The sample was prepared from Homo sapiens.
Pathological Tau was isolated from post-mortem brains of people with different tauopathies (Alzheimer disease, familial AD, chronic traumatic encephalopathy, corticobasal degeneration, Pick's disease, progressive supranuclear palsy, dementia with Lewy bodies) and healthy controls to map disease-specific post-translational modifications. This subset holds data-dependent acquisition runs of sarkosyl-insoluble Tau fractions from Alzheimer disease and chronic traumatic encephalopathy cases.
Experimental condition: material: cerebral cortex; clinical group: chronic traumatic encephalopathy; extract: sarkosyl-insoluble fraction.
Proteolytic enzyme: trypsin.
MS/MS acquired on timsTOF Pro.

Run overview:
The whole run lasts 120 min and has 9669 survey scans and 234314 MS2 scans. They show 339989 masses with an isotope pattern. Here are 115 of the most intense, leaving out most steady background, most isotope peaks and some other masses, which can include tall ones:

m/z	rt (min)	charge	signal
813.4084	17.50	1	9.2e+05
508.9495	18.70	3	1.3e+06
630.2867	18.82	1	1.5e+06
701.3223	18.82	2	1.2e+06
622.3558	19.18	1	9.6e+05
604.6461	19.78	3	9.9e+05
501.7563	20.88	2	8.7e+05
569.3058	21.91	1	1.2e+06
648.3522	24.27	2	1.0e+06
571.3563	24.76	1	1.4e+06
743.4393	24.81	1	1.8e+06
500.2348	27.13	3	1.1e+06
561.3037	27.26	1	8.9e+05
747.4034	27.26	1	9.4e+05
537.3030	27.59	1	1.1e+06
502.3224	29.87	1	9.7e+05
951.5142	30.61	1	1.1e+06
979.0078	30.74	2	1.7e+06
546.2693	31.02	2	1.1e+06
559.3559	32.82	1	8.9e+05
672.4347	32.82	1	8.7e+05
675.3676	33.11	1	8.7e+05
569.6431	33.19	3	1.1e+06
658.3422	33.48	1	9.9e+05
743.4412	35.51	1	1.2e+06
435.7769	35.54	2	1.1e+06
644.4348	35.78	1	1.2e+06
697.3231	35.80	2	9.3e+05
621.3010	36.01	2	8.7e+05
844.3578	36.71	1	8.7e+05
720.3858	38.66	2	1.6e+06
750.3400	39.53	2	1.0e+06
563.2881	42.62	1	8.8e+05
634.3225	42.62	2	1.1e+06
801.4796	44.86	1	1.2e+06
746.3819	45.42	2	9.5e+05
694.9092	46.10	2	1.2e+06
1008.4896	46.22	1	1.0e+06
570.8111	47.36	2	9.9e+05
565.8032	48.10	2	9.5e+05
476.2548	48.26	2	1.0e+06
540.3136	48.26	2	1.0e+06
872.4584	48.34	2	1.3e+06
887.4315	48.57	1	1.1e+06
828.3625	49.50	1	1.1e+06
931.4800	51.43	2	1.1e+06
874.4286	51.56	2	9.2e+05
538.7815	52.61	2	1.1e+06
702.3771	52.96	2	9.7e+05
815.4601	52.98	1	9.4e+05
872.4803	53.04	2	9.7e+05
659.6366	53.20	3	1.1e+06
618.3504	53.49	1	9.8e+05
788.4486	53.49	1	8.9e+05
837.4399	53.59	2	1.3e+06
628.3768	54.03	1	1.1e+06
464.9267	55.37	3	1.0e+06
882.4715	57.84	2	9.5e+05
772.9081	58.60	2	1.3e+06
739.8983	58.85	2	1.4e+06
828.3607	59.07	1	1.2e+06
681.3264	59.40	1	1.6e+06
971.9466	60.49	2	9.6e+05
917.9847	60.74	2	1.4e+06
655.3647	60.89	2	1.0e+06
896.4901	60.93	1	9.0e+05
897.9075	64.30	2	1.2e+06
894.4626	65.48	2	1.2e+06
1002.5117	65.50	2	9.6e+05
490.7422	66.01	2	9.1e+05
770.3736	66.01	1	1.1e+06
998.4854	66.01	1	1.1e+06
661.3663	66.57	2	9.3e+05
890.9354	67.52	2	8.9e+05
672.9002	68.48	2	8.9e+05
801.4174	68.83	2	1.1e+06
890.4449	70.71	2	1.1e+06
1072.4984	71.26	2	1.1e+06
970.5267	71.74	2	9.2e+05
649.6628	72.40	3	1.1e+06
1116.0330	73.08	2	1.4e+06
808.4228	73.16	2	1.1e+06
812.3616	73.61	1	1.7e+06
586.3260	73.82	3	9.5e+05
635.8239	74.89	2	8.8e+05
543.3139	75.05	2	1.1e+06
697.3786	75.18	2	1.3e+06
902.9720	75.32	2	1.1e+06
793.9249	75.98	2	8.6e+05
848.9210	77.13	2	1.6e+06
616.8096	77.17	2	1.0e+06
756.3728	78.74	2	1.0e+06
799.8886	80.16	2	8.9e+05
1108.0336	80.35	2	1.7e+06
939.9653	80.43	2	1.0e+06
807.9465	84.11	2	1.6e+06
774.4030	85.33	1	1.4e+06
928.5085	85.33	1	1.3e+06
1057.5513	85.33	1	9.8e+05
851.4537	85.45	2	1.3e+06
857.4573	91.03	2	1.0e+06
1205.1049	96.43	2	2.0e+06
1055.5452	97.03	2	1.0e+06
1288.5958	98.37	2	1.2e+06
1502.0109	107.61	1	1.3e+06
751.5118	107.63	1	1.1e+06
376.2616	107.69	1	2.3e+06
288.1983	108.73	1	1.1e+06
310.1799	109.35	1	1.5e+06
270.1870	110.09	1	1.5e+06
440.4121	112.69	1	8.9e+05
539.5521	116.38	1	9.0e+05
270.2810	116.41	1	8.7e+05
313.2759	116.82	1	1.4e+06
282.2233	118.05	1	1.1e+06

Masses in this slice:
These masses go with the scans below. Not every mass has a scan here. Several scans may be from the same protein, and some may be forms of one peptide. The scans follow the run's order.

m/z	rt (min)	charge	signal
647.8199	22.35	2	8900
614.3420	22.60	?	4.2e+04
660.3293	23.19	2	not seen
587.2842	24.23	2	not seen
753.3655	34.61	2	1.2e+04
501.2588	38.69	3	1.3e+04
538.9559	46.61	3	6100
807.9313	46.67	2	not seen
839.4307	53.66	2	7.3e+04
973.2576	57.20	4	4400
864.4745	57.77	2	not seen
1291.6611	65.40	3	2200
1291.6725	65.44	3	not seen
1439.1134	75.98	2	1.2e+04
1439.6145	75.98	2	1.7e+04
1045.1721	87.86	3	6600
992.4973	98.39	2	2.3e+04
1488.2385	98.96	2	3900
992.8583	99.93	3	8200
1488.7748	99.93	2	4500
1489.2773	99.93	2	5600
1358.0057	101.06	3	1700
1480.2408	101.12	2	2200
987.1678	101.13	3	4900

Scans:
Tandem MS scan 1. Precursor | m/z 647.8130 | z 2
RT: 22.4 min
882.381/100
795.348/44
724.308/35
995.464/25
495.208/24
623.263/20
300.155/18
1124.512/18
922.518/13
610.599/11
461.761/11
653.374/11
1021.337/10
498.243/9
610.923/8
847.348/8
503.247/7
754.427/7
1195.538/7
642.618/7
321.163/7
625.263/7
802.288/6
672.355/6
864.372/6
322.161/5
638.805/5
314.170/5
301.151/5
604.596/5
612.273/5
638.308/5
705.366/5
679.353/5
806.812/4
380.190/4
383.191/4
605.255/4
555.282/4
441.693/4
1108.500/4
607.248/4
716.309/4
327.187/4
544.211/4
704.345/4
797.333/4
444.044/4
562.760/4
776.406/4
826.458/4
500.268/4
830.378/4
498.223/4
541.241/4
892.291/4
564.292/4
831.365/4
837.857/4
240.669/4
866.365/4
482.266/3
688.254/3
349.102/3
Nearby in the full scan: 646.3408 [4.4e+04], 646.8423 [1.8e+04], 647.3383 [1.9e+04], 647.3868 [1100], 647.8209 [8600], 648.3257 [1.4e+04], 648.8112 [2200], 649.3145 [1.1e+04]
Explained peaks:
| m/z | ion |
|---|---|
| 321.163 | y2 |
| 495.208 | y3 |
| 623.263 | y4 |
| 724.308 | y5 |
| 795.348 | y6 |
| 882.381 | y7 |
| 441.693 | y7^2 |
| 995.464 | y8 |
| 498.243 | y8^2 |
| 1124.512 | y9 |
| 562.760 | y9^2 |
| 1195.538 | y10 |
| 300.155 | b3 |
| 500.268 | b5 |
| 672.355 | b7 |
| 605.255 | y4-18 |
| 864.372 | y7-18 |
| 482.266 | b5-18 |
| 638.805 | prec-18^2 |
| 301.151 | internal ATQ |
| 314.170 | internal AEL |
| 349.102 | internal C(pam)C(pam) |
Possible sequences:
- VAELSATQC(pam)C(pam)K [very high, 99%]
From: DDB1- and CUL4-associated factor 8 (DCAF8, Q5TAQ9)

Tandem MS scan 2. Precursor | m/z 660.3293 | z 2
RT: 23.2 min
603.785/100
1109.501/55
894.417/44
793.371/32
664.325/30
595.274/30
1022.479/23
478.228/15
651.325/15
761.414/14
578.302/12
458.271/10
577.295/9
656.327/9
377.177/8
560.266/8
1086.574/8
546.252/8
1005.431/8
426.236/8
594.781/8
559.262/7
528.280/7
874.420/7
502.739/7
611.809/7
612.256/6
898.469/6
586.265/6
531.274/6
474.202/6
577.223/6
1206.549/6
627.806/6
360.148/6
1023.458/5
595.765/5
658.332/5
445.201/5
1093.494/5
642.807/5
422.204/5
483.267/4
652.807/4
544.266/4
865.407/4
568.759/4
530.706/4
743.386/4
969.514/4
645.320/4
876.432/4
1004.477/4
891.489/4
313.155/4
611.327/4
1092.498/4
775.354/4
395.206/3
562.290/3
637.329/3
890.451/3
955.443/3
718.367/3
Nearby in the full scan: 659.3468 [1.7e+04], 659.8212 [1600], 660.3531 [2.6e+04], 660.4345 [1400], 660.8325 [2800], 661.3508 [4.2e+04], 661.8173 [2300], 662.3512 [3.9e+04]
Explained peaks:
| m/z | ion |
|---|---|
| 377.177 | y3 |
| 478.228 | y4 |
| 577.295 | y5 |
| 664.325 | y6 |
| 793.371 | y7 |
| 894.417 | y8 |
| 1022.479 | y9 |
| 1109.501 | y10 |
| 603.785 | y11^2 |
| 426.236 | b4 |
| 656.327 | b6 |
| 360.148 | y3-17 |
| 560.266 | y5-17 |
| 775.354 | y7-18 |
| 502.739 | y9-18^2 |
| 546.252 | y10-18^2 |
| 594.781 | y11-18^2 |
| 595.274 | y11-17^2 |
| 651.325 | prec-18^2 |
Possible sequences:
- LPSQTESVTSN(deam)R [high, 95%]
From: AP2-associated protein kinase 1 (AAK1, Q2M2I8)

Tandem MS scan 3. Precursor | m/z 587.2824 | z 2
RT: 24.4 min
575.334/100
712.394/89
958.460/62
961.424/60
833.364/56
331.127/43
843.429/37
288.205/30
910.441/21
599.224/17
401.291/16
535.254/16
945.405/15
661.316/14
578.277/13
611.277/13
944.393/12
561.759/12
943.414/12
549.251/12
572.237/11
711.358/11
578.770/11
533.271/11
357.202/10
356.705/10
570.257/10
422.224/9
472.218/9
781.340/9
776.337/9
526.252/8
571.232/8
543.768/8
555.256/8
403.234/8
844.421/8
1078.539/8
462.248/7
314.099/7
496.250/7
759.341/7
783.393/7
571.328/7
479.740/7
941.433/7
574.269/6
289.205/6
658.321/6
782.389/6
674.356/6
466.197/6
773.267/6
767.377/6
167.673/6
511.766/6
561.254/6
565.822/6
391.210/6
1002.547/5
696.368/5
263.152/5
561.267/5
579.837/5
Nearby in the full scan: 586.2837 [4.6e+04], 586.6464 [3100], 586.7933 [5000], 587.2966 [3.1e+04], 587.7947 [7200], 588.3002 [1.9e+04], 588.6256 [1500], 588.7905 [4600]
Explained peaks:
| m/z | ion |
|---|---|
| 288.205 | y2 |
| 401.291 | y3 |
| 575.334 | y4 |
| 712.394 | y5 |
| 356.705 | y5^2 |
| 843.429 | y6 |
| 422.224 | y6^2 |
| 958.460 | y7 |
| 479.740 | y7^2 |
| 543.768 | y8^2 |
| 331.127 | b3 |
| 599.224 | b5 |
| 773.267 | b6 |
| 941.433 | y7-17 |
| 535.254 | y8-17^2 |
| 314.099 | b3-17 |
| 571.232 | a5 |
| 578.277 | prec-18^2 |
| 578.770 | prec-17^2 |
Possible sequences:
- SQDMHC(pam)LIR [very high, 99%]
From: AP2-associated protein kinase 1 (AAK1, Q2M2I8)

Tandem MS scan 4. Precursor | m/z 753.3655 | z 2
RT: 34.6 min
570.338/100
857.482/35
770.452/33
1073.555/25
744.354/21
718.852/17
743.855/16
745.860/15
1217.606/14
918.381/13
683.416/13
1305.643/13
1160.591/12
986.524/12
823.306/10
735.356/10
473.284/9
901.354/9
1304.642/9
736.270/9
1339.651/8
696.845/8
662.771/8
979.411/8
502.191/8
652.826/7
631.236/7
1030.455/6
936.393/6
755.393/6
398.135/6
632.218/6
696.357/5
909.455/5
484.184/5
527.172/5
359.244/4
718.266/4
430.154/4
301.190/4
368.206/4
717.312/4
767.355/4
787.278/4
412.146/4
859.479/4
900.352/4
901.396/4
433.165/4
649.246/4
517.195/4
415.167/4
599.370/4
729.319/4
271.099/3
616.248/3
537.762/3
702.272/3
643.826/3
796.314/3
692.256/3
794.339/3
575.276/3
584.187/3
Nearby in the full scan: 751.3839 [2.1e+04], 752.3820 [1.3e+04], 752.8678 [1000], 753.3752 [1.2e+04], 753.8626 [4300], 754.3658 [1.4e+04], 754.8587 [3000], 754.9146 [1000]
Explained peaks:
| m/z | ion |
|---|---|
| 359.244 | y3 |
| 473.284 | y4 |
| 570.338 | y5 |
| 683.416 | y6 |
| 770.452 | y7 |
| 857.482 | y8 |
| 986.524 | y9 |
| 1073.555 | y10 |
| 1160.591 | y11 |
| 1217.606 | y12 |
| 1304.642 | y13 |
| 652.826 | y13^2 |
| 433.165 | b5 |
| 649.246 | b7 |
| 736.270 | b8 |
| 823.306 | b9 |
| 936.393 | b10 |
| 643.826 | y13-18^2 |
| 271.099 | b3-18 |
| 502.191 | b6-18 |
| 631.236 | b7-18 |
| 632.218 | b7-17 |
| 718.266 | b8-18 |
| 918.381 | b10-18 |
| 744.354 | prec-18^2 |
| 1305.643 | y13 isotope |
Possible sequences:
- NSSGSSESSLPNLAR [very high, 99%]
From: AP2-associated protein kinase 1 (AAK1, Q2M2I8)

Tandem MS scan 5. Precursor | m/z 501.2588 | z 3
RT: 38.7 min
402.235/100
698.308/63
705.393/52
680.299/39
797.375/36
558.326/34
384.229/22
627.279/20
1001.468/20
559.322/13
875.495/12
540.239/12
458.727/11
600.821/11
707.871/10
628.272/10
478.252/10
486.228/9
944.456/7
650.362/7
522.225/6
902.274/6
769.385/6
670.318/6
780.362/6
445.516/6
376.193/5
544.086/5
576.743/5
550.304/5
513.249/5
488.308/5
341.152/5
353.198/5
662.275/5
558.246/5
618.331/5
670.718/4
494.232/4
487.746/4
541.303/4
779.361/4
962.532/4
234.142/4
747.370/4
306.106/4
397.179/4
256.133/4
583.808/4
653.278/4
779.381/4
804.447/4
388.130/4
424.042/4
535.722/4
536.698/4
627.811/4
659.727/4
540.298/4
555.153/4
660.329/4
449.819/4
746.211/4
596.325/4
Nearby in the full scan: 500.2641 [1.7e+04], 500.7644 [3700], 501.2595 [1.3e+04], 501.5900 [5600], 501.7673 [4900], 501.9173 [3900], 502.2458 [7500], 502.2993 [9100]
Explained peaks:
| m/z | ion |
|---|---|
| 234.142 | y2 |
| 402.235 | y4 |
| 558.326 | y6 |
| 705.393 | y7 |
| 353.198 | y7^2 |
| 804.447 | y8 |
| 875.495 | y9 |
| 962.532 | y10 |
| 550.304 | y11^2 |
| 600.821 | y12^2 |
| 650.362 | y13^2 |
| 707.871 | y14^2 |
| 540.239 | b5 |
| 627.279 | b6 |
| 698.308 | b7 |
| 797.375 | b8 |
| 944.456 | b9 |
| 1001.468 | b10 |
| 384.229 | y4-18 |
| 541.303 | y6-17 |
| 522.225 | b5-18 |
| 680.299 | b7-18 |
| 779.361 | b8-18 |
| 670.318 | a7 |
| 769.385 | a8 |
Possible sequences:
- SDVTHSAVFGVPASK [very high, 99%]
From: AP2-associated protein kinase 1 (AAK1, Q2M2I8)

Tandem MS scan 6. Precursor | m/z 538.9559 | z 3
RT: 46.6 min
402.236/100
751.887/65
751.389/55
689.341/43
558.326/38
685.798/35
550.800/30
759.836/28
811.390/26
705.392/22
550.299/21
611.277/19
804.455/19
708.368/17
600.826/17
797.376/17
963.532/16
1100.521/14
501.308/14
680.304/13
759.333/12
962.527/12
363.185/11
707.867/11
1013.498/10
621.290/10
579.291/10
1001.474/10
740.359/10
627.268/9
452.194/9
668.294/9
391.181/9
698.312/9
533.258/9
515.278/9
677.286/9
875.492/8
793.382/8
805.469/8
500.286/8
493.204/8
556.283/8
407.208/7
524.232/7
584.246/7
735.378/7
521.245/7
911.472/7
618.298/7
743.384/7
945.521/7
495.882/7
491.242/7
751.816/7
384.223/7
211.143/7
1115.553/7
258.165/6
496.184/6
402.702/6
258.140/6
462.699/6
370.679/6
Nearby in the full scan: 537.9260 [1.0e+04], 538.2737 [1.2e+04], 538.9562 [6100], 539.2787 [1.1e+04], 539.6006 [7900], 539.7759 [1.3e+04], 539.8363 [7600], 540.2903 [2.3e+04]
Compared with scan 5, this peptide measures about 113.09 Da heavier. The peaks in common include scan 5's y6, y7, y8, y9, y10, y11^2, y12^2 and y14^2. Shifted by that mass: that scan's b6 to 740.359 (b7 here), b7 to 811.390 (b8 here).
Explained peaks:
| m/z | ion |
|---|---|
| 402.236 | y4 |
| 501.308 | y5 |
| 558.326 | y6 |
| 705.392 | y7 |
| 804.455 | y8 |
| 875.492 | y9 |
| 962.527 | y10 |
| 550.299 | y11^2 |
| 600.826 | y12^2 |
| 707.867 | y14^2 |
| 751.389 | y15^2 |
| 740.359 | b7 |
| 370.679 | b7^2 |
| 811.390 | b8 |
| 384.223 | y4-18 |
| 945.521 | y10-17 |
| 793.382 | b8-18 |
| 708.368 | y14^2 isotope |
| 751.887 | y15^2 isotope |
Possible sequences:
- LSDVTHSAVFGVPASK [very high, 99%]
From: AP2-associated protein kinase 1 (AAK1, Q2M2I8)

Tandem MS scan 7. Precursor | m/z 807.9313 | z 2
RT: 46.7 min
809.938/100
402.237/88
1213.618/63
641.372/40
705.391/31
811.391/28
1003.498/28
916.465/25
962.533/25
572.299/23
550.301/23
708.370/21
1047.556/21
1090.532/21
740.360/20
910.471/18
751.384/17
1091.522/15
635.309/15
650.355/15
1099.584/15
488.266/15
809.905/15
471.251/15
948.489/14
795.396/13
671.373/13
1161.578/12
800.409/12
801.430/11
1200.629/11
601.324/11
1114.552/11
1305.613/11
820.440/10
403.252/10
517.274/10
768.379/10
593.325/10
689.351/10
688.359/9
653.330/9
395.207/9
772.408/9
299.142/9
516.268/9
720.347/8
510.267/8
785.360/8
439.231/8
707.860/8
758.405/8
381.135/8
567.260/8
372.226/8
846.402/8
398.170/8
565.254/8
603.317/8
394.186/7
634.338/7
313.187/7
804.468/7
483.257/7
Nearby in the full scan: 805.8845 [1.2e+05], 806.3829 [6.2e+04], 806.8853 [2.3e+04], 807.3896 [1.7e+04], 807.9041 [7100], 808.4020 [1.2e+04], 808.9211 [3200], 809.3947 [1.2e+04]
The same neutral mass as scan 6, in a different charge state and at about the same time. The peaks in common include scan 6's b8, y4, y7, y8, y10, y11^2, y14^2 and y15^2.
Explained peaks:
| m/z | ion |
|---|---|
| 402.237 | y4 |
| 705.391 | y7 |
| 804.468 | y8 |
| 962.533 | y10 |
| 1099.584 | y11 |
| 550.301 | y11^2 |
| 1200.629 | y12 |
| 650.355 | y13^2 |
| 707.860 | y14^2 |
| 751.384 | y15^2 |
| 516.268 | b5 |
| 653.330 | b6 |
| 740.360 | b7 |
| 811.391 | b8 |
| 910.471 | b9 |
| 1114.552 | b11 |
| 1213.618 | b12 |
| 688.359 | y7-17 |
| 635.309 | b6-18 |
| 395.207 | internal HSAV |
Possible sequences:
- LSDVTHSAVFGVPASK [very high, 99%]
From: AP2-associated protein kinase 1 (AAK1, Q2M2I8)

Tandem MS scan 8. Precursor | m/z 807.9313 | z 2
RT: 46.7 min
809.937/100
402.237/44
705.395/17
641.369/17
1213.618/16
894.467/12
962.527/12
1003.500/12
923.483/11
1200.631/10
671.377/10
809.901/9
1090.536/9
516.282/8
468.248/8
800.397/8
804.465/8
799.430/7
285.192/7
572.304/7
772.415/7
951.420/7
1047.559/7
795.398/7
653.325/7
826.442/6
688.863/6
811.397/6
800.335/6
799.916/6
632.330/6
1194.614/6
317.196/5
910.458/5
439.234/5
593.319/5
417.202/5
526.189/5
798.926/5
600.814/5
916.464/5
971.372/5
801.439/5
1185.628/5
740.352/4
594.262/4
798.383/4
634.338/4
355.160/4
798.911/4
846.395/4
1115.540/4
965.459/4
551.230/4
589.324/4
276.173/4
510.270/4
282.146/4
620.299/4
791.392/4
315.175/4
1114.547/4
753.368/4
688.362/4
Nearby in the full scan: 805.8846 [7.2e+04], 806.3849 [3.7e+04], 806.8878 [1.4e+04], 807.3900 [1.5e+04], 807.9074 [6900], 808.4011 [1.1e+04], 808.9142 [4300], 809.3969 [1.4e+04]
The same precursor as scan 7 and at about the same time. Recurring here: that scan's b9, b11, b12, y4, y7, y8, y10 and y12.
Explained peaks:
| m/z | ion |
|---|---|
| 402.237 | y4 |
| 705.395 | y7 |
| 804.465 | y8 |
| 962.527 | y10 |
| 1200.631 | y12 |
| 600.814 | y12^2 |
| 653.325 | b6 |
| 740.352 | b7 |
| 811.397 | b8 |
| 910.458 | b9 |
| 1114.547 | b11 |
| 1213.618 | b12 |
| 688.362 | y7-17 |
| 1185.628 | a12 |
| 798.926 | prec-18^2 |
| 799.430 | prec-18^2 isotope |
Possible sequences:
- LSDVTHSAVFGVPASK [high, 85%]
From: AP2-associated protein kinase 1 (AAK1, Q2M2I8)

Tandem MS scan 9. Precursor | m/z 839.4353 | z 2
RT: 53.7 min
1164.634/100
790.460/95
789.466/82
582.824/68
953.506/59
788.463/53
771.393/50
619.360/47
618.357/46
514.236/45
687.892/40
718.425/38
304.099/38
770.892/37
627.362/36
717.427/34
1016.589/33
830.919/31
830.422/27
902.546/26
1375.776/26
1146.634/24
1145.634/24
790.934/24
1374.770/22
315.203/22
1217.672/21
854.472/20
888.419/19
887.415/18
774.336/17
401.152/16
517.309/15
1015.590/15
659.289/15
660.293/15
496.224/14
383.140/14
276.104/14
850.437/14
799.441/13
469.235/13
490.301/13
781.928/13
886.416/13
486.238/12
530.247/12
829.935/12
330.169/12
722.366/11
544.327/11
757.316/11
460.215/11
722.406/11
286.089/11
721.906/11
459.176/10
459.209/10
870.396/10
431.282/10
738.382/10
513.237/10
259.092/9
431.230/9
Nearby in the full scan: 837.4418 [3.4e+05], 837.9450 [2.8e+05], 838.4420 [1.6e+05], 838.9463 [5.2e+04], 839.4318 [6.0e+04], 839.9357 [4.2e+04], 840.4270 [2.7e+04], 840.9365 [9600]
Explained peaks:
| m/z | ion |
|---|---|
| 315.203 | y3 |
| 854.472 | y8 |
| 1164.634 | y11 |
| 582.824 | y11^2 |
| 1374.770 | y13 |
| 687.892 | y13^2 |
| 304.099 | b2 |
| 401.152 | b3 |
| 514.236 | b4 |
| 1146.634 | y11-18 |
| 286.089 | b2-18 |
| 383.140 | b3-18 |
| 496.224 | b4-18 |
| 276.104 | a2 |
| 486.238 | a4 |
| 830.422 | prec-18^2 |
| 830.919 | prec-17^2 |
| 1375.776 | y13 isotope |
Possible sequences:
- EC(pam)PIPNVQNSPIPAK [high, 90%]
From: AP2-associated protein kinase 1 (AAK1, Q2M2I8)

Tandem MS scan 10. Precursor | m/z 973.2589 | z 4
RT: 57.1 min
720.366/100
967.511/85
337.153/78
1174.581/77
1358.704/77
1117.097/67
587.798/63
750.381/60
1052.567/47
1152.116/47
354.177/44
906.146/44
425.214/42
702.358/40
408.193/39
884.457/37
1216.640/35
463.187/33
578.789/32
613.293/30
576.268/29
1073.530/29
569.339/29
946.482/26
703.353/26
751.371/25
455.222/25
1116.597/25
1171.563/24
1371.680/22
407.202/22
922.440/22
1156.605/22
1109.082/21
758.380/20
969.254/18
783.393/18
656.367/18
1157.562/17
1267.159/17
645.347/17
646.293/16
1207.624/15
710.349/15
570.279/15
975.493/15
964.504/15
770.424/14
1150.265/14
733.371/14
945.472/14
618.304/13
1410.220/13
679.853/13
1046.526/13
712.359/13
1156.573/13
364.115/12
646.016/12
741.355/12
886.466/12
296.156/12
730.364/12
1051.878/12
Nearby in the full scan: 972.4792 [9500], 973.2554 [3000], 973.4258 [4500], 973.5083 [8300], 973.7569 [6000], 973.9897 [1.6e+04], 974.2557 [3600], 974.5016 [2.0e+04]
Explained peaks:
| m/z | ion |
|---|---|
| 967.511 | y17^2 |
| 645.347 | y17^3 |
| 1052.567 | y19^2 |
| 1116.597 | y20^2 |
| 1152.116 | y21^2 |
| 1358.704 | y25^2 |
| 906.146 | y25^3 |
| 354.177 | b3 |
| 425.214 | b4 |
| 720.366 | b7 |
| 945.472 | b9 |
| 1073.530 | b10 |
| 1174.581 | b11 |
| 1207.624 | y22-17^2 |
| 337.153 | b3-17 |
| 407.202 | b4-18 |
| 408.193 | b4-17 |
| 702.358 | b7-18 |
| 1156.573 | b11-18 |
| 1157.562 | b11-17 |
| 455.222 | internal TPQQ |
| 613.293 | internal PSTQAQ |
Possible sequences:
- QPQAPPTPQQTPSTQAQGLPAQAQATPQHQQQLFLK [high, 90%]
From: AP2-associated protein kinase 1 (AAK1, Q2M2I8)
Probable second peptide in the scan: SM(ox)EVLSITDAGGGGSPVPTR, charge 2, m/z 973.98; its peaks: b3 364.115, b4 463.187, y5 569.339, b5 576.268, y10 884.457, y13 1171.563, y15 1371.680

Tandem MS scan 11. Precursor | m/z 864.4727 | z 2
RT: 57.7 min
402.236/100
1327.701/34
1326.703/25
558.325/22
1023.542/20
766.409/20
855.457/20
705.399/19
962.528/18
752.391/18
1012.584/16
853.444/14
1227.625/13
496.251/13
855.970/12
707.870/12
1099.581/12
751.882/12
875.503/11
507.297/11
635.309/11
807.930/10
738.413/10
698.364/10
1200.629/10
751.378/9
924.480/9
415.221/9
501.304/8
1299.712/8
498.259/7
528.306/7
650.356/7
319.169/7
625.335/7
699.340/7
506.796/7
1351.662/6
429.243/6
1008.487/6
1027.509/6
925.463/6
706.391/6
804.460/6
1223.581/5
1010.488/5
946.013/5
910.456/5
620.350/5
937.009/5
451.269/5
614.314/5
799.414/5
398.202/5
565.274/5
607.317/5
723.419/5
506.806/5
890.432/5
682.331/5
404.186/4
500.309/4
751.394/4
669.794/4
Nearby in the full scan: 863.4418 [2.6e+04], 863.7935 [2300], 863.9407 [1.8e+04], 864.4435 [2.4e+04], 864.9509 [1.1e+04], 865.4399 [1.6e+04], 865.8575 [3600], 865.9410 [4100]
Relative to scan 7, this peptide measures about 113.08 Da heavier. The peaks in common include scan 7's y7, y8, y10, y11, y12, y13^2, y14^2 and y15^2. Moved by the same mass: scan 7's b6 to 766.409 (b7 here), b7 to 853.444 (b8 here), b8 to 924.480 (b9 here), b9 to 1023.542 (b10 here), b11 to 1227.625 (b12 here).
Explained peaks:
| m/z | ion |
|---|---|
| 402.236 | y4 |
| 501.304 | y5 |
| 558.325 | y6 |
| 705.399 | y7 |
| 804.460 | y8 |
| 875.503 | y9 |
| 962.528 | y10 |
| 1099.581 | y11 |
| 1200.629 | y12 |
| 1299.712 | y13 |
| 650.356 | y13^2 |
| 707.870 | y14^2 |
| 751.378 | y15^2 |
| 807.930 | y16^2 |
| 429.243 | b4 |
| 528.306 | b5 |
| 766.409 | b7 |
| 853.444 | b8 |
| 924.480 | b9 |
| 1023.542 | b10 |
| 1227.625 | b12 |
| 614.314 | b12^2 |
| 1326.703 | b13 |
| 799.414 | y16-17^2 |
| 500.309 | a5 |
| 738.413 | a7 |
| 855.457 | prec-18^2 |
| 855.970 | prec-17^2 |
| 415.221 | internal LSDV |
| 751.882 | y15^2 isotope |
| 1327.701 | b13 isotope |
Possible sequences:
- ILSDVTHSAVFGVPASK [very high, 99%]
From: AP2-associated protein kinase 1 (AAK1, Q2M2I8)

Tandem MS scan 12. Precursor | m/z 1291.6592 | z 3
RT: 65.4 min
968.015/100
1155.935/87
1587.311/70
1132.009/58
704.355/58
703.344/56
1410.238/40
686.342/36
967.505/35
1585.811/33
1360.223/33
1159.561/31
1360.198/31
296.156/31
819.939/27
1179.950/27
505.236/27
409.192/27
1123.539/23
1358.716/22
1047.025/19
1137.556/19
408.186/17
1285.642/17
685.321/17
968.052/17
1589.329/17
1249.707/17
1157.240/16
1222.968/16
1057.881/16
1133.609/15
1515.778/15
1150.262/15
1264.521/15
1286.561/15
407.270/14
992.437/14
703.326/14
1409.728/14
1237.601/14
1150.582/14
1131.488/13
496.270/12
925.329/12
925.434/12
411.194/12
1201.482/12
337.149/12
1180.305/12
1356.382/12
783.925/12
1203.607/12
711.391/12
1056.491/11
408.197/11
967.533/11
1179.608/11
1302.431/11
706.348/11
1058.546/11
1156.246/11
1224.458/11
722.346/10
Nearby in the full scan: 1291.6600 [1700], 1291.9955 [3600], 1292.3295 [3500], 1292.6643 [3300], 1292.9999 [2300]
Compared with scan 10, this peptide measures about 17.05 Da lighter. The peaks in common include scan 10's y17^2 and y25^2. Moved by the same mass: scan 10's b10 to 1056.491.
Explained peaks:
| m/z | ion |
|---|---|
| 407.270 | y3 |
| 783.925 | y13^2 |
| 967.505 | y17^2 |
| 1358.716 | y25^2 |
| 1585.811 | y29^2 |
| 1179.608 | y33^3 |
| 337.149 | b3 |
| 408.186 | b4 |
| 505.236 | b5 |
| 703.344 | b7 |
| 1056.491 | b10 |
| 711.391 | y12-17^2 |
| 685.321 | b7-18 |
| 1237.601 | b12-17 |
| 1285.642 | prec-18^3 |
| 1179.950 | y33^3 isotope |
Possible sequences:
- (pyro)-QPQAPPTPQQTPSTQAQGLPAQAQATPQHQQQLFLK [high, 90%]
From: AP2-associated protein kinase 1 (AAK1, Q2M2I8)

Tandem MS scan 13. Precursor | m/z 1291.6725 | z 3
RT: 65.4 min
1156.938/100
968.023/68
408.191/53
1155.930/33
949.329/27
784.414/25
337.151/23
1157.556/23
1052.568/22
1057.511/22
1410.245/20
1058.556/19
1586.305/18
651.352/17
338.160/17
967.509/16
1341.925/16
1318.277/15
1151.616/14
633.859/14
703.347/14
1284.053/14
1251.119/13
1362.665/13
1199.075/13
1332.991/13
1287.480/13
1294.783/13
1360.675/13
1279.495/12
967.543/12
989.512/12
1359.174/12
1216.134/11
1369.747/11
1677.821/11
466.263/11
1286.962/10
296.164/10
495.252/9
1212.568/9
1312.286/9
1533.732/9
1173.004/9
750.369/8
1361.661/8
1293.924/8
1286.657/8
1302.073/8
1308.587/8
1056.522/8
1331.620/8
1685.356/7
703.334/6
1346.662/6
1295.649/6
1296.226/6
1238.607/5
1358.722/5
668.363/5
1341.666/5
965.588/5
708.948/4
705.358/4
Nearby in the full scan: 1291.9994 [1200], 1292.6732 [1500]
Same precursor as scan 12 and at about the same time. Recurring here: scan 12's b3, b4, b7, y17^2 and y25^2.
Explained peaks:
| m/z | ion |
|---|---|
| 633.859 | y10^2 |
| 967.509 | y17^2 |
| 1052.568 | y19^2 |
| 1216.134 | y22^2 |
| 1358.722 | y25^2 |
| 337.151 | b3 |
| 408.191 | b4 |
| 703.347 | b7 |
| 1056.522 | b10 |
| 1157.556 | b11 |
| 1341.666 | b13 |
| 296.164 | internal PPT |
Possible sequences:
- (pyro)-QPQAPPTPQQTPSTQAQGLPAQAQATPQHQQQLFLK [high, 90%]
From: AP2-associated protein kinase 1 (AAK1, Q2M2I8)

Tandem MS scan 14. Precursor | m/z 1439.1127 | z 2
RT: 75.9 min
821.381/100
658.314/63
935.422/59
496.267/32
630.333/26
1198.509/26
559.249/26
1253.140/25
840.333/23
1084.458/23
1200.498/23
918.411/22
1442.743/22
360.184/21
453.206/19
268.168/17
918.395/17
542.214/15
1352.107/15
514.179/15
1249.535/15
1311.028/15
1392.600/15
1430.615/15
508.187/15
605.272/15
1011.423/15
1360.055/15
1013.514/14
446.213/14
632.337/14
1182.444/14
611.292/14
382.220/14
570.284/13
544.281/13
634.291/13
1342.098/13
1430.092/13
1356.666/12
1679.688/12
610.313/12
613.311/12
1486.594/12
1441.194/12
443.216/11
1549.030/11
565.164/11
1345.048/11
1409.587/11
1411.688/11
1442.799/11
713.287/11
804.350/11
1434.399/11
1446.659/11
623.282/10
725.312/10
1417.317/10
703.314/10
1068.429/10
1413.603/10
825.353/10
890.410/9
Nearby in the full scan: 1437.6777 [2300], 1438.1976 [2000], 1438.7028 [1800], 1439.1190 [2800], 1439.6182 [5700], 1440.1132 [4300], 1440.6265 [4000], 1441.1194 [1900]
Explained peaks:
| m/z | ion |
|---|---|
| 725.312 | y6 |
| 840.333 | y7 |
| 1084.458 | y9 |
| 1198.509 | y10 |
| 559.249 | b5 |
| 658.314 | b6 |
| 821.381 | b7 |
| 935.422 | b8 |
| 1392.600 | b13 |
| 542.214 | b5-17 |
| 804.350 | b7-17 |
| 918.395 | b8-17 |
| 1430.092 | prec-18^2 |
| 1430.615 | prec-17^2 |
Possible sequences:
- TSQQNVYNPSEGSTWNPFDDDNFSK [high, 90%]
From: AP2-associated protein kinase 1 (AAK1, Q2M2I8)

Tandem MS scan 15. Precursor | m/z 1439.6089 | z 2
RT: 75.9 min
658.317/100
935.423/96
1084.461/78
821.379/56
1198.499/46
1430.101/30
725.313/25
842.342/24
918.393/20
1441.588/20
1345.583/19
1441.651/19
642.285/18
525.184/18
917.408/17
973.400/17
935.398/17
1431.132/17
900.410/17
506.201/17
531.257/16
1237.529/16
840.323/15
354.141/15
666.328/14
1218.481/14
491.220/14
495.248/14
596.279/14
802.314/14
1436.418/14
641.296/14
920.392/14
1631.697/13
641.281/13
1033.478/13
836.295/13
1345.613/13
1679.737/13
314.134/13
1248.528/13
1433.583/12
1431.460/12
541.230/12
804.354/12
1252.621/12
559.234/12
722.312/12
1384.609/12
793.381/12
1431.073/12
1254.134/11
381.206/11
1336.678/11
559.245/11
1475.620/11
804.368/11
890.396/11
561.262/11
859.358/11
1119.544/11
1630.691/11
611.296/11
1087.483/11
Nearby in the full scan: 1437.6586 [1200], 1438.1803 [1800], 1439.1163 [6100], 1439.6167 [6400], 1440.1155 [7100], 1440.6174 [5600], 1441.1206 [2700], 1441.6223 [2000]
Explained peaks:
| m/z | ion |
|---|---|
| 381.206 | y3 |
| 495.248 | y4 |
| 725.313 | y6 |
| 840.323 | y7 |
| 1084.461 | y9 |
| 1198.499 | y10 |
| 559.245 | b5 |
| 658.317 | b6 |
| 821.379 | b7 |
| 935.423 | b8 |
| 1248.528 | b11 |
| 1679.737 | b15 |
| 541.230 | b5-18 |
| 641.281 | b6-17 |
| 804.354 | b7-17 |
| 917.408 | b8-18 |
| 918.393 | b8-17 |
| 1475.620 | b14-18 |
| 793.381 | a7 |
| 1430.101 | prec-18^2 |
| 314.134 | internal PSE |
| 559.234 | internal PSEGST |
| 642.285 | b6-17 isotope |
Possible sequences:
- TSQQNVYNPSEGSTWNPFDDDNFSK at M+1 [very low, 30%]
- TSQQNVYNPSEGSTWN(deam)PFDDDNFSK [very low, 15%]
From: AP2-associated protein kinase 1 (AAK1, Q2M2I8), if the peptide is right

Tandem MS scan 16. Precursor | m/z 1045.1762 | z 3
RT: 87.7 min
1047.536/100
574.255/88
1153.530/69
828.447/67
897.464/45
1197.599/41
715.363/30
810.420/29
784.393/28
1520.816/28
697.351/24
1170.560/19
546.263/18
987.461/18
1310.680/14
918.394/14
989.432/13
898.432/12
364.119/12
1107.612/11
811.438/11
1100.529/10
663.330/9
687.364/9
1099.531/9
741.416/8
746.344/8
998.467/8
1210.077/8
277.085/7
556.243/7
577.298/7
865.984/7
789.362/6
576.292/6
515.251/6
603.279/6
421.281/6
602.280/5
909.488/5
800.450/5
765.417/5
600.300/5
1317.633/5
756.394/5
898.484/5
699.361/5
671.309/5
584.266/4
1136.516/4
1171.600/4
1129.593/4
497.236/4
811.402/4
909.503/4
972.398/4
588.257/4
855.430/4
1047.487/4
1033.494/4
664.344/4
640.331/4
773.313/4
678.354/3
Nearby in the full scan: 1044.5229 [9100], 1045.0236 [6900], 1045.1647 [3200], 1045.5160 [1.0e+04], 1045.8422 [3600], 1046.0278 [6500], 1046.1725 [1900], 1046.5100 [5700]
Explained peaks:
| m/z | ion |
|---|---|
| 576.292 | y6 |
| 663.330 | y7 |
| 998.467 | y10 |
| 1099.531 | y11 |
| 1170.560 | y12 |
| 1317.633 | y13 |
| 1153.530 | y23^2 |
| 1210.077 | y24^2 |
| 515.251 | b6 |
| 602.280 | b7 |
| 715.363 | b8 |
| 828.447 | b9 |
| 1129.593 | b12 |
| 497.236 | b6-18 |
| 584.266 | b7-18 |
| 697.351 | b8-18 |
| 687.364 | a8 |
| 800.450 | a9 |
| 1100.529 | y11 isotope |
Possible sequences:
- LGGSAESLIPGFQSTQGDAFATTSFSAGTAEK [high, 90%]
From: AP2-associated protein kinase 1 (AAK1, Q2M2I8)

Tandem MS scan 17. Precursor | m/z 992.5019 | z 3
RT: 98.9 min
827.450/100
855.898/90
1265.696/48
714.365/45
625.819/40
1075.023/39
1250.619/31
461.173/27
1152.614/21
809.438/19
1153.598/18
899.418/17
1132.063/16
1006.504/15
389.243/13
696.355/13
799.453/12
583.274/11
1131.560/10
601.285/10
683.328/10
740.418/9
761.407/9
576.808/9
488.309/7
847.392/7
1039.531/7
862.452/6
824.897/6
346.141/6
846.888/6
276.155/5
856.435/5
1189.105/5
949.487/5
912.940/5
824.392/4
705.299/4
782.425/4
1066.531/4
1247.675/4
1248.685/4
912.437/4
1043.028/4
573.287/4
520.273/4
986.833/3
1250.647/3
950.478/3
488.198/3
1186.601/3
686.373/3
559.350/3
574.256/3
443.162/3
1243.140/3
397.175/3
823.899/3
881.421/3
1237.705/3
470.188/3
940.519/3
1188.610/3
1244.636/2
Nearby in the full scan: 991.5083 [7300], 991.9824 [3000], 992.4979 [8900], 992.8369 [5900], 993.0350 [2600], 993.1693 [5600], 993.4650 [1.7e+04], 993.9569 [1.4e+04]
Explained peaks:
| m/z | ion |
|---|---|
| 276.155 | y2 |
| 389.243 | y3 |
| 488.309 | y4 |
| 559.350 | y5 |
| 761.407 | y7 |
| 862.452 | y8 |
| 949.487 | y9 |
| 1006.504 | y10 |
| 1250.619 | y12 |
| 625.819 | y12^2 |
| 683.328 | y13^2 |
| 855.898 | y16^2 |
| 912.437 | y17^2 |
| 1075.023 | y20^2 |
| 1131.560 | y21^2 |
| 1244.636 | y23^2 |
| 488.198 | b5 |
| 601.285 | b6 |
| 714.365 | b7 |
| 827.450 | b8 |
| 1039.531 | b10 |
| 1152.614 | b11 |
| 1265.696 | b12 |
| 823.899 | y16-64^2 |
| 846.888 | y16-18^2 |
| 847.392 | y16-17^2 |
| 1043.028 | y20-64^2 |
| 470.188 | b5-18 |
| 583.274 | b6-18 |
| 696.355 | b7-18 |
| 809.438 | b8-18 |
| 1247.675 | b12-18 |
| 573.287 | a6 |
| 686.373 | a7 |
| 799.453 | a8 |
| 1237.705 | a12 |
| 986.833 | prec-17^3 |
| 346.141 | internal PM(ox)T |
| 461.173 | internal PM(ox)TD |
| 912.940 | y17^2 isotope |
| 1132.063 | y21^2 isotope |
| 1248.685 | b12-18 isotope |
Possible sequences:
- SPDTSLLLPDLLPM(ox)TDPFGSTSDAVIEK [very high, 99%]
From: AP2-associated protein kinase 1 (AAK1, Q2M2I8)

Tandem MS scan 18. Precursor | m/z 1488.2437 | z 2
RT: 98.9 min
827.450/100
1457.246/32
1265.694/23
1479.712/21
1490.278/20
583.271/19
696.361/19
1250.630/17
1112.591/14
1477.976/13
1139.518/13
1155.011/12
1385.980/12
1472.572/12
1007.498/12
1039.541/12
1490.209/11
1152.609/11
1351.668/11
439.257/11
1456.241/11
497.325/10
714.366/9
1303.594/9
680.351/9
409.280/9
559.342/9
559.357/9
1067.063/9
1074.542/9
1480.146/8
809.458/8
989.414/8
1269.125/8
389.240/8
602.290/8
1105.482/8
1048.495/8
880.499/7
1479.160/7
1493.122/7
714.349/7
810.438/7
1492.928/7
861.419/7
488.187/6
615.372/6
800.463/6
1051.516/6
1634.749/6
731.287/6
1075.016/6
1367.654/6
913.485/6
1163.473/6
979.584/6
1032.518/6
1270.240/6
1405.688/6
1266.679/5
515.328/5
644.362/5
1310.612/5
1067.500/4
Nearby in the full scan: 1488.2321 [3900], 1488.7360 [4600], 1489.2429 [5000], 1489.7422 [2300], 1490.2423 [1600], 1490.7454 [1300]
Same neutral mass as scan 17, at another charge and at about the same time. Recurring here: scan 17's b8, b10, b11, b12, y3, y5, y12 and y20^2.
Explained peaks:
| m/z | ion |
|---|---|
| 389.240 | y3 |
| 559.342 | y5 |
| 1250.630 | y12 |
| 1075.016 | y20^2 |
| 714.366 | b7 |
| 827.450 | b8 |
| 1039.541 | b10 |
| 1152.609 | b11 |
| 1265.694 | b12 |
| 583.271 | b6-18 |
| 696.361 | b7-18 |
| 1456.241 | prec-64^2 |
| 1479.712 | prec-17^2 |
| 439.257 | internal LLPD |
Possible sequences:
- SPDTSLLLPDLLPM(ox)TDPFGSTSDAVIEK [high, 90%]
From: AP2-associated protein kinase 1 (AAK1, Q2M2I8)

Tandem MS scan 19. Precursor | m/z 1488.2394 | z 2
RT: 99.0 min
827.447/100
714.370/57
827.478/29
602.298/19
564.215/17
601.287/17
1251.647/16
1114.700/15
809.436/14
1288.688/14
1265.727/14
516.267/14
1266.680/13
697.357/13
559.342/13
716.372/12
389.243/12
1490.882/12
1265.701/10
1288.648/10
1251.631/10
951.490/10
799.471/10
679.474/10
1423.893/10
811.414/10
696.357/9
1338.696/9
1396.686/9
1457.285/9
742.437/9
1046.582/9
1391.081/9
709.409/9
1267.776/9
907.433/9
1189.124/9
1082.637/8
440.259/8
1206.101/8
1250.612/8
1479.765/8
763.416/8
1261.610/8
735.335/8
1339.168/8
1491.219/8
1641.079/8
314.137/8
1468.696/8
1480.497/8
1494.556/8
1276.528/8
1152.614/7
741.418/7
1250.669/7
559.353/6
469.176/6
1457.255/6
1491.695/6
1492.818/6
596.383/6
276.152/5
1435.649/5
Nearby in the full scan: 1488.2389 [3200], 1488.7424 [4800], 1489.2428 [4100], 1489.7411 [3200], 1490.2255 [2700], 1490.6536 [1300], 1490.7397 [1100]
Same precursor as scan 18 and at about the same time. The peaks in common include that scan's b7, b8, b11, b12, y3, y5 and y12.
Explained peaks:
| m/z | ion |
|---|---|
| 276.152 | y2 |
| 389.243 | y3 |
| 559.342 | y5 |
| 1250.612 | y12 |
| 1338.696 | y25^2 |
| 601.287 | b6 |
| 714.370 | b7 |
| 827.447 | b8 |
| 1152.614 | b11 |
| 1265.701 | b12 |
| 696.357 | b7-18 |
| 809.436 | b8-18 |
| 314.137 | internal PDT |
Possible sequences:
- SPDTSLLLPDLLPM(ox)TDPFGSTSDAVIEK [high, 90%]
From: AP2-associated protein kinase 1 (AAK1, Q2M2I8)

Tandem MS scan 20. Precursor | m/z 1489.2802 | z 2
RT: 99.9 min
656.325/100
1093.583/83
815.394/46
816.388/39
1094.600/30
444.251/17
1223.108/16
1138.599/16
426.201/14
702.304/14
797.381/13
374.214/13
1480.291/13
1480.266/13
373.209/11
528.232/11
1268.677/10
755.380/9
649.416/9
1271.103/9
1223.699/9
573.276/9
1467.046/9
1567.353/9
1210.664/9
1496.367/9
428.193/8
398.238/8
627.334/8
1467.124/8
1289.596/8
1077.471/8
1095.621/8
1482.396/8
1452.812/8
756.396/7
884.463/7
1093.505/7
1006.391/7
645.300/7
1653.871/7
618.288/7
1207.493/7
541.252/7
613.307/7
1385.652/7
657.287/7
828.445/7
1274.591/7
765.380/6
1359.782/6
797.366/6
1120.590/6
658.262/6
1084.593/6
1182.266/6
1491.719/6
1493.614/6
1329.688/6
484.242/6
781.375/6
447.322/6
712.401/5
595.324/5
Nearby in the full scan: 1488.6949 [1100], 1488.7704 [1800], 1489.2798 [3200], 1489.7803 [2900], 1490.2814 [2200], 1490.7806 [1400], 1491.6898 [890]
Explained peaks:
| m/z | ion |
|---|---|
| 373.209 | y3 |
| 444.251 | y4 |
| 656.325 | y6 |
| 755.380 | y7 |
| 1093.583 | y10 |
| 702.304 | b8 |
| 815.394 | b9 |
| 1138.599 | b12 |
| 541.252 | y5-18 |
| 426.201 | b5-17 |
| 797.381 | b9-18 |
| 1120.590 | b12-18 |
| 1480.266 | prec-17^2 |
Possible sequences:
- GGQTVDSGLPLLSVSDPFIPLQVPDAPEK at M+1 [moderate, 65%]
From: AP2-associated protein kinase 1 (AAK1, Q2M2I8), if the peptide is right

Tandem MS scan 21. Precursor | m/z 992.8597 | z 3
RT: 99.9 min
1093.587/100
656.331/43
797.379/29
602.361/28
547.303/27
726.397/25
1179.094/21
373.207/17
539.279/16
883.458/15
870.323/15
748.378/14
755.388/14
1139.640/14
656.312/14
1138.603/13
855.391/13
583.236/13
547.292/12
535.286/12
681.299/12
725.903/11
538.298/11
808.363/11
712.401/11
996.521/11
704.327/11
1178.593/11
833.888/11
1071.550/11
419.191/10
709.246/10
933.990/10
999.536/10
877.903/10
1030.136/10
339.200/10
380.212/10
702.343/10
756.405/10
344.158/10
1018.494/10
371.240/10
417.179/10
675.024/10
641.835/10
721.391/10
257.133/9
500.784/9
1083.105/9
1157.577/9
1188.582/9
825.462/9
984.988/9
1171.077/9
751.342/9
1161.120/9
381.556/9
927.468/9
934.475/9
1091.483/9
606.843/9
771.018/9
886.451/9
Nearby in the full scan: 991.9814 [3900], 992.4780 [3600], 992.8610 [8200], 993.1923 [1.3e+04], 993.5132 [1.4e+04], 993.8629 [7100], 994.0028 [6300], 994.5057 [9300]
Explained peaks:
| m/z | ion |
|---|---|
| 373.207 | y3 |
| 656.331 | y6 |
| 755.388 | y7 |
| 883.458 | y8 |
| 996.521 | y9 |
| 1093.587 | y10 |
| 547.303 | y10^2 |
| 725.903 | y13^2 |
| 344.158 | b4 |
| 1138.603 | b12 |
| 538.298 | y10-18^2 |
| 797.379 | b9-18 |
| 339.200 | internal PLQ |
Possible sequences:
- GGQTVDSGLPLLSVSDPFIPLQVPDAPEK [high, 90%]
From: AP2-associated protein kinase 1 (AAK1, Q2M2I8)

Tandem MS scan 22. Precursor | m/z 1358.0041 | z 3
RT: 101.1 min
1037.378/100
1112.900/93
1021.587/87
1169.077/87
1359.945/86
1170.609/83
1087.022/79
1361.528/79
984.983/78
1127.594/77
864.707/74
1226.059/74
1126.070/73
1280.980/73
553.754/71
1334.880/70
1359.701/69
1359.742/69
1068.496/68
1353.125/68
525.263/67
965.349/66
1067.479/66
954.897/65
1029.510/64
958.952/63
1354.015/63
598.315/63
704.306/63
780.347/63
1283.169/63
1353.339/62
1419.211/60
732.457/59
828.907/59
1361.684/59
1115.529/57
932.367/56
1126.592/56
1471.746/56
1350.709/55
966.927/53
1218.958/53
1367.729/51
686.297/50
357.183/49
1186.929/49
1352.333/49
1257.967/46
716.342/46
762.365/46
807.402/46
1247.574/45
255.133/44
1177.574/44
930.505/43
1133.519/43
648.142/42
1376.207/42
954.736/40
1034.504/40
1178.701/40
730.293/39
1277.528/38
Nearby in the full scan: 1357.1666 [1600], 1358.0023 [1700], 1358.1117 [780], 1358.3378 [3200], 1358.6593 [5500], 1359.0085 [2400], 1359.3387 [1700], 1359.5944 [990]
Explained peaks:
| m/z | ion |
|---|---|
| 1367.729 | y13 |
| 1126.070 | y21^2 |
| 704.306 | b7 |
| 1247.574 | b12 |
| 1350.709 | y13-17 |
| 686.297 | b7-18 |
| 1352.333 | prec-17^3 |
Possible sequences:
- TDSLTGEDSLLDC(pam)SLLSNPTTDLLEEFAPTAISAPVHK [low, 60%]
From: AP2-associated protein kinase 1 (AAK1, Q2M2I8), if the peptide is right

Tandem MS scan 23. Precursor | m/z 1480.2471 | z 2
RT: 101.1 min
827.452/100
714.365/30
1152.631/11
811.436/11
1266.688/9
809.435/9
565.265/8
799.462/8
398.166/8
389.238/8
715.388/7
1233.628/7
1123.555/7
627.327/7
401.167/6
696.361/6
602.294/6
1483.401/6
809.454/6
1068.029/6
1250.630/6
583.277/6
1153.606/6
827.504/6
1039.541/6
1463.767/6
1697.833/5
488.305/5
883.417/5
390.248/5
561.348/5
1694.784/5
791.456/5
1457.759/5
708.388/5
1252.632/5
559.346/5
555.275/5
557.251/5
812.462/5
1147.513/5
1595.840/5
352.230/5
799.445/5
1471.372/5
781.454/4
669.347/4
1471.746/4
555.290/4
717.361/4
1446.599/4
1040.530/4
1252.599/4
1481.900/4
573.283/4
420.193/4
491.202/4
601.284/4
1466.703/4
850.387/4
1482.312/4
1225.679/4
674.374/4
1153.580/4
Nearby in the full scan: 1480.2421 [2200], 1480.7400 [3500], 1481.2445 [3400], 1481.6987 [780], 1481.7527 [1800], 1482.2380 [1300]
Compared with scan 19, this peptide measures about 15.98 Da lighter. Recurring here: scan 19's b6, b7, b8, b11, y3, y5 and y12.
Explained peaks:
| m/z | ion |
|---|---|
| 389.238 | y3 |
| 488.305 | y4 |
| 559.346 | y5 |
| 674.374 | y6 |
| 1153.580 | y11 |
| 1250.630 | y12 |
| 1466.703 | y14 |
| 1694.784 | y16 |
| 1123.555 | y21^2 |
| 401.167 | b4 |
| 601.284 | b6 |
| 714.365 | b7 |
| 827.452 | b8 |
| 1039.541 | b10 |
| 1152.631 | b11 |
| 583.277 | b6-18 |
| 696.361 | b7-18 |
| 809.435 | b8-18 |
| 799.462 | a8 |
| 1471.746 | prec-17^2 |
Possible sequences:
- SPDTSLLLPDLLPMTDPFGSTSDAVIEK [very high, 99%]
From: AP2-associated protein kinase 1 (AAK1, Q2M2I8)

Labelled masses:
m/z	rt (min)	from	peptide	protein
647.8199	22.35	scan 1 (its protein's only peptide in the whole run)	VAELSATQC(pam)C(pam)K	DCAF8 (rests on one peptide)
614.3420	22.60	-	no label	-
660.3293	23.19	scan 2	LPSQTESVTSN(deam)R	AAK1
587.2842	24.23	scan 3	SQDMHC(pam)LIR	AAK1
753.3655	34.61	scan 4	NSSGSSESSLPNLAR	AAK1
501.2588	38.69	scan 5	SDVTHSAVFGVPASK	AAK1
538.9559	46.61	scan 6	LSDVTHSAVFGVPASK	AAK1
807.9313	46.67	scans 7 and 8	LSDVTHSAVFGVPASK	AAK1
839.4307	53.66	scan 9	EC(pam)PIPNVQNSPIPAK	AAK1
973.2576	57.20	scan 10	QPQAPPTPQQTPSTQAQGLPAQAQATPQHQQQLFLK	AAK1
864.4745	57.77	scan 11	ILSDVTHSAVFGVPASK	AAK1
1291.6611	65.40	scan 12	(pyro)-QPQAPPTPQQTPSTQAQGLPAQAQATPQHQQQLFLK	AAK1
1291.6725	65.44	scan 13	(pyro)-QPQAPPTPQQTPSTQAQGLPAQAQATPQHQQQLFLK	AAK1
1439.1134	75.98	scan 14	TSQQNVYNPSEGSTWNPFDDDNFSK	AAK1
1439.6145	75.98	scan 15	TSQQNVYNPSEGSTWNPFDDDNFSK at M+1 (only a guess)	AAK1, if the peptide is right
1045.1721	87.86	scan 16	LGGSAESLIPGFQSTQGDAFATTSFSAGTAEK	AAK1
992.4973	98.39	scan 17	SPDTSLLLPDLLPM(ox)TDPFGSTSDAVIEK	AAK1
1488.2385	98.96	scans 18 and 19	SPDTSLLLPDLLPM(ox)TDPFGSTSDAVIEK	AAK1
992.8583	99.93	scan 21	GGQTVDSGLPLLSVSDPFIPLQVPDAPEK	AAK1
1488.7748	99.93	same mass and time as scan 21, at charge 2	GGQTVDSGLPLLSVSDPFIPLQVPDAPEK	AAK1
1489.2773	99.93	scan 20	GGQTVDSGLPLLSVSDPFIPLQVPDAPEK at M+1 (uncertain)	AAK1, if the peptide is right
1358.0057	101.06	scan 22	TDSLTGEDSLLDC(pam)SLLSNPTTDLLEEFAPTAISAPVHK (uncertain)	AAK1, if the peptide is right
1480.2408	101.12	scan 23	SPDTSLLLPDLLPMTDPFGSTSDAVIEK	AAK1
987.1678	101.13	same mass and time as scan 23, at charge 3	SPDTSLLLPDLLPMTDPFGSTSDAVIEK	AAK1

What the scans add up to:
- Scans 2, 3, 4, 5, 6, 7, 8, 9, 10, 11, 12, 13, 14, 16, 17, 18, 19, 21 and 23: 12 peptides of AP2-associated protein kinase 1 (AAK1, Q2M2I8). These scans cover residues 283-291, 318-332, 435-470, 635-651, 681-705, 728-759, 762-790, 797-824, 844-855 and 936-950 of its 961 residues. Scans 15, 20 and 22 may belong here too.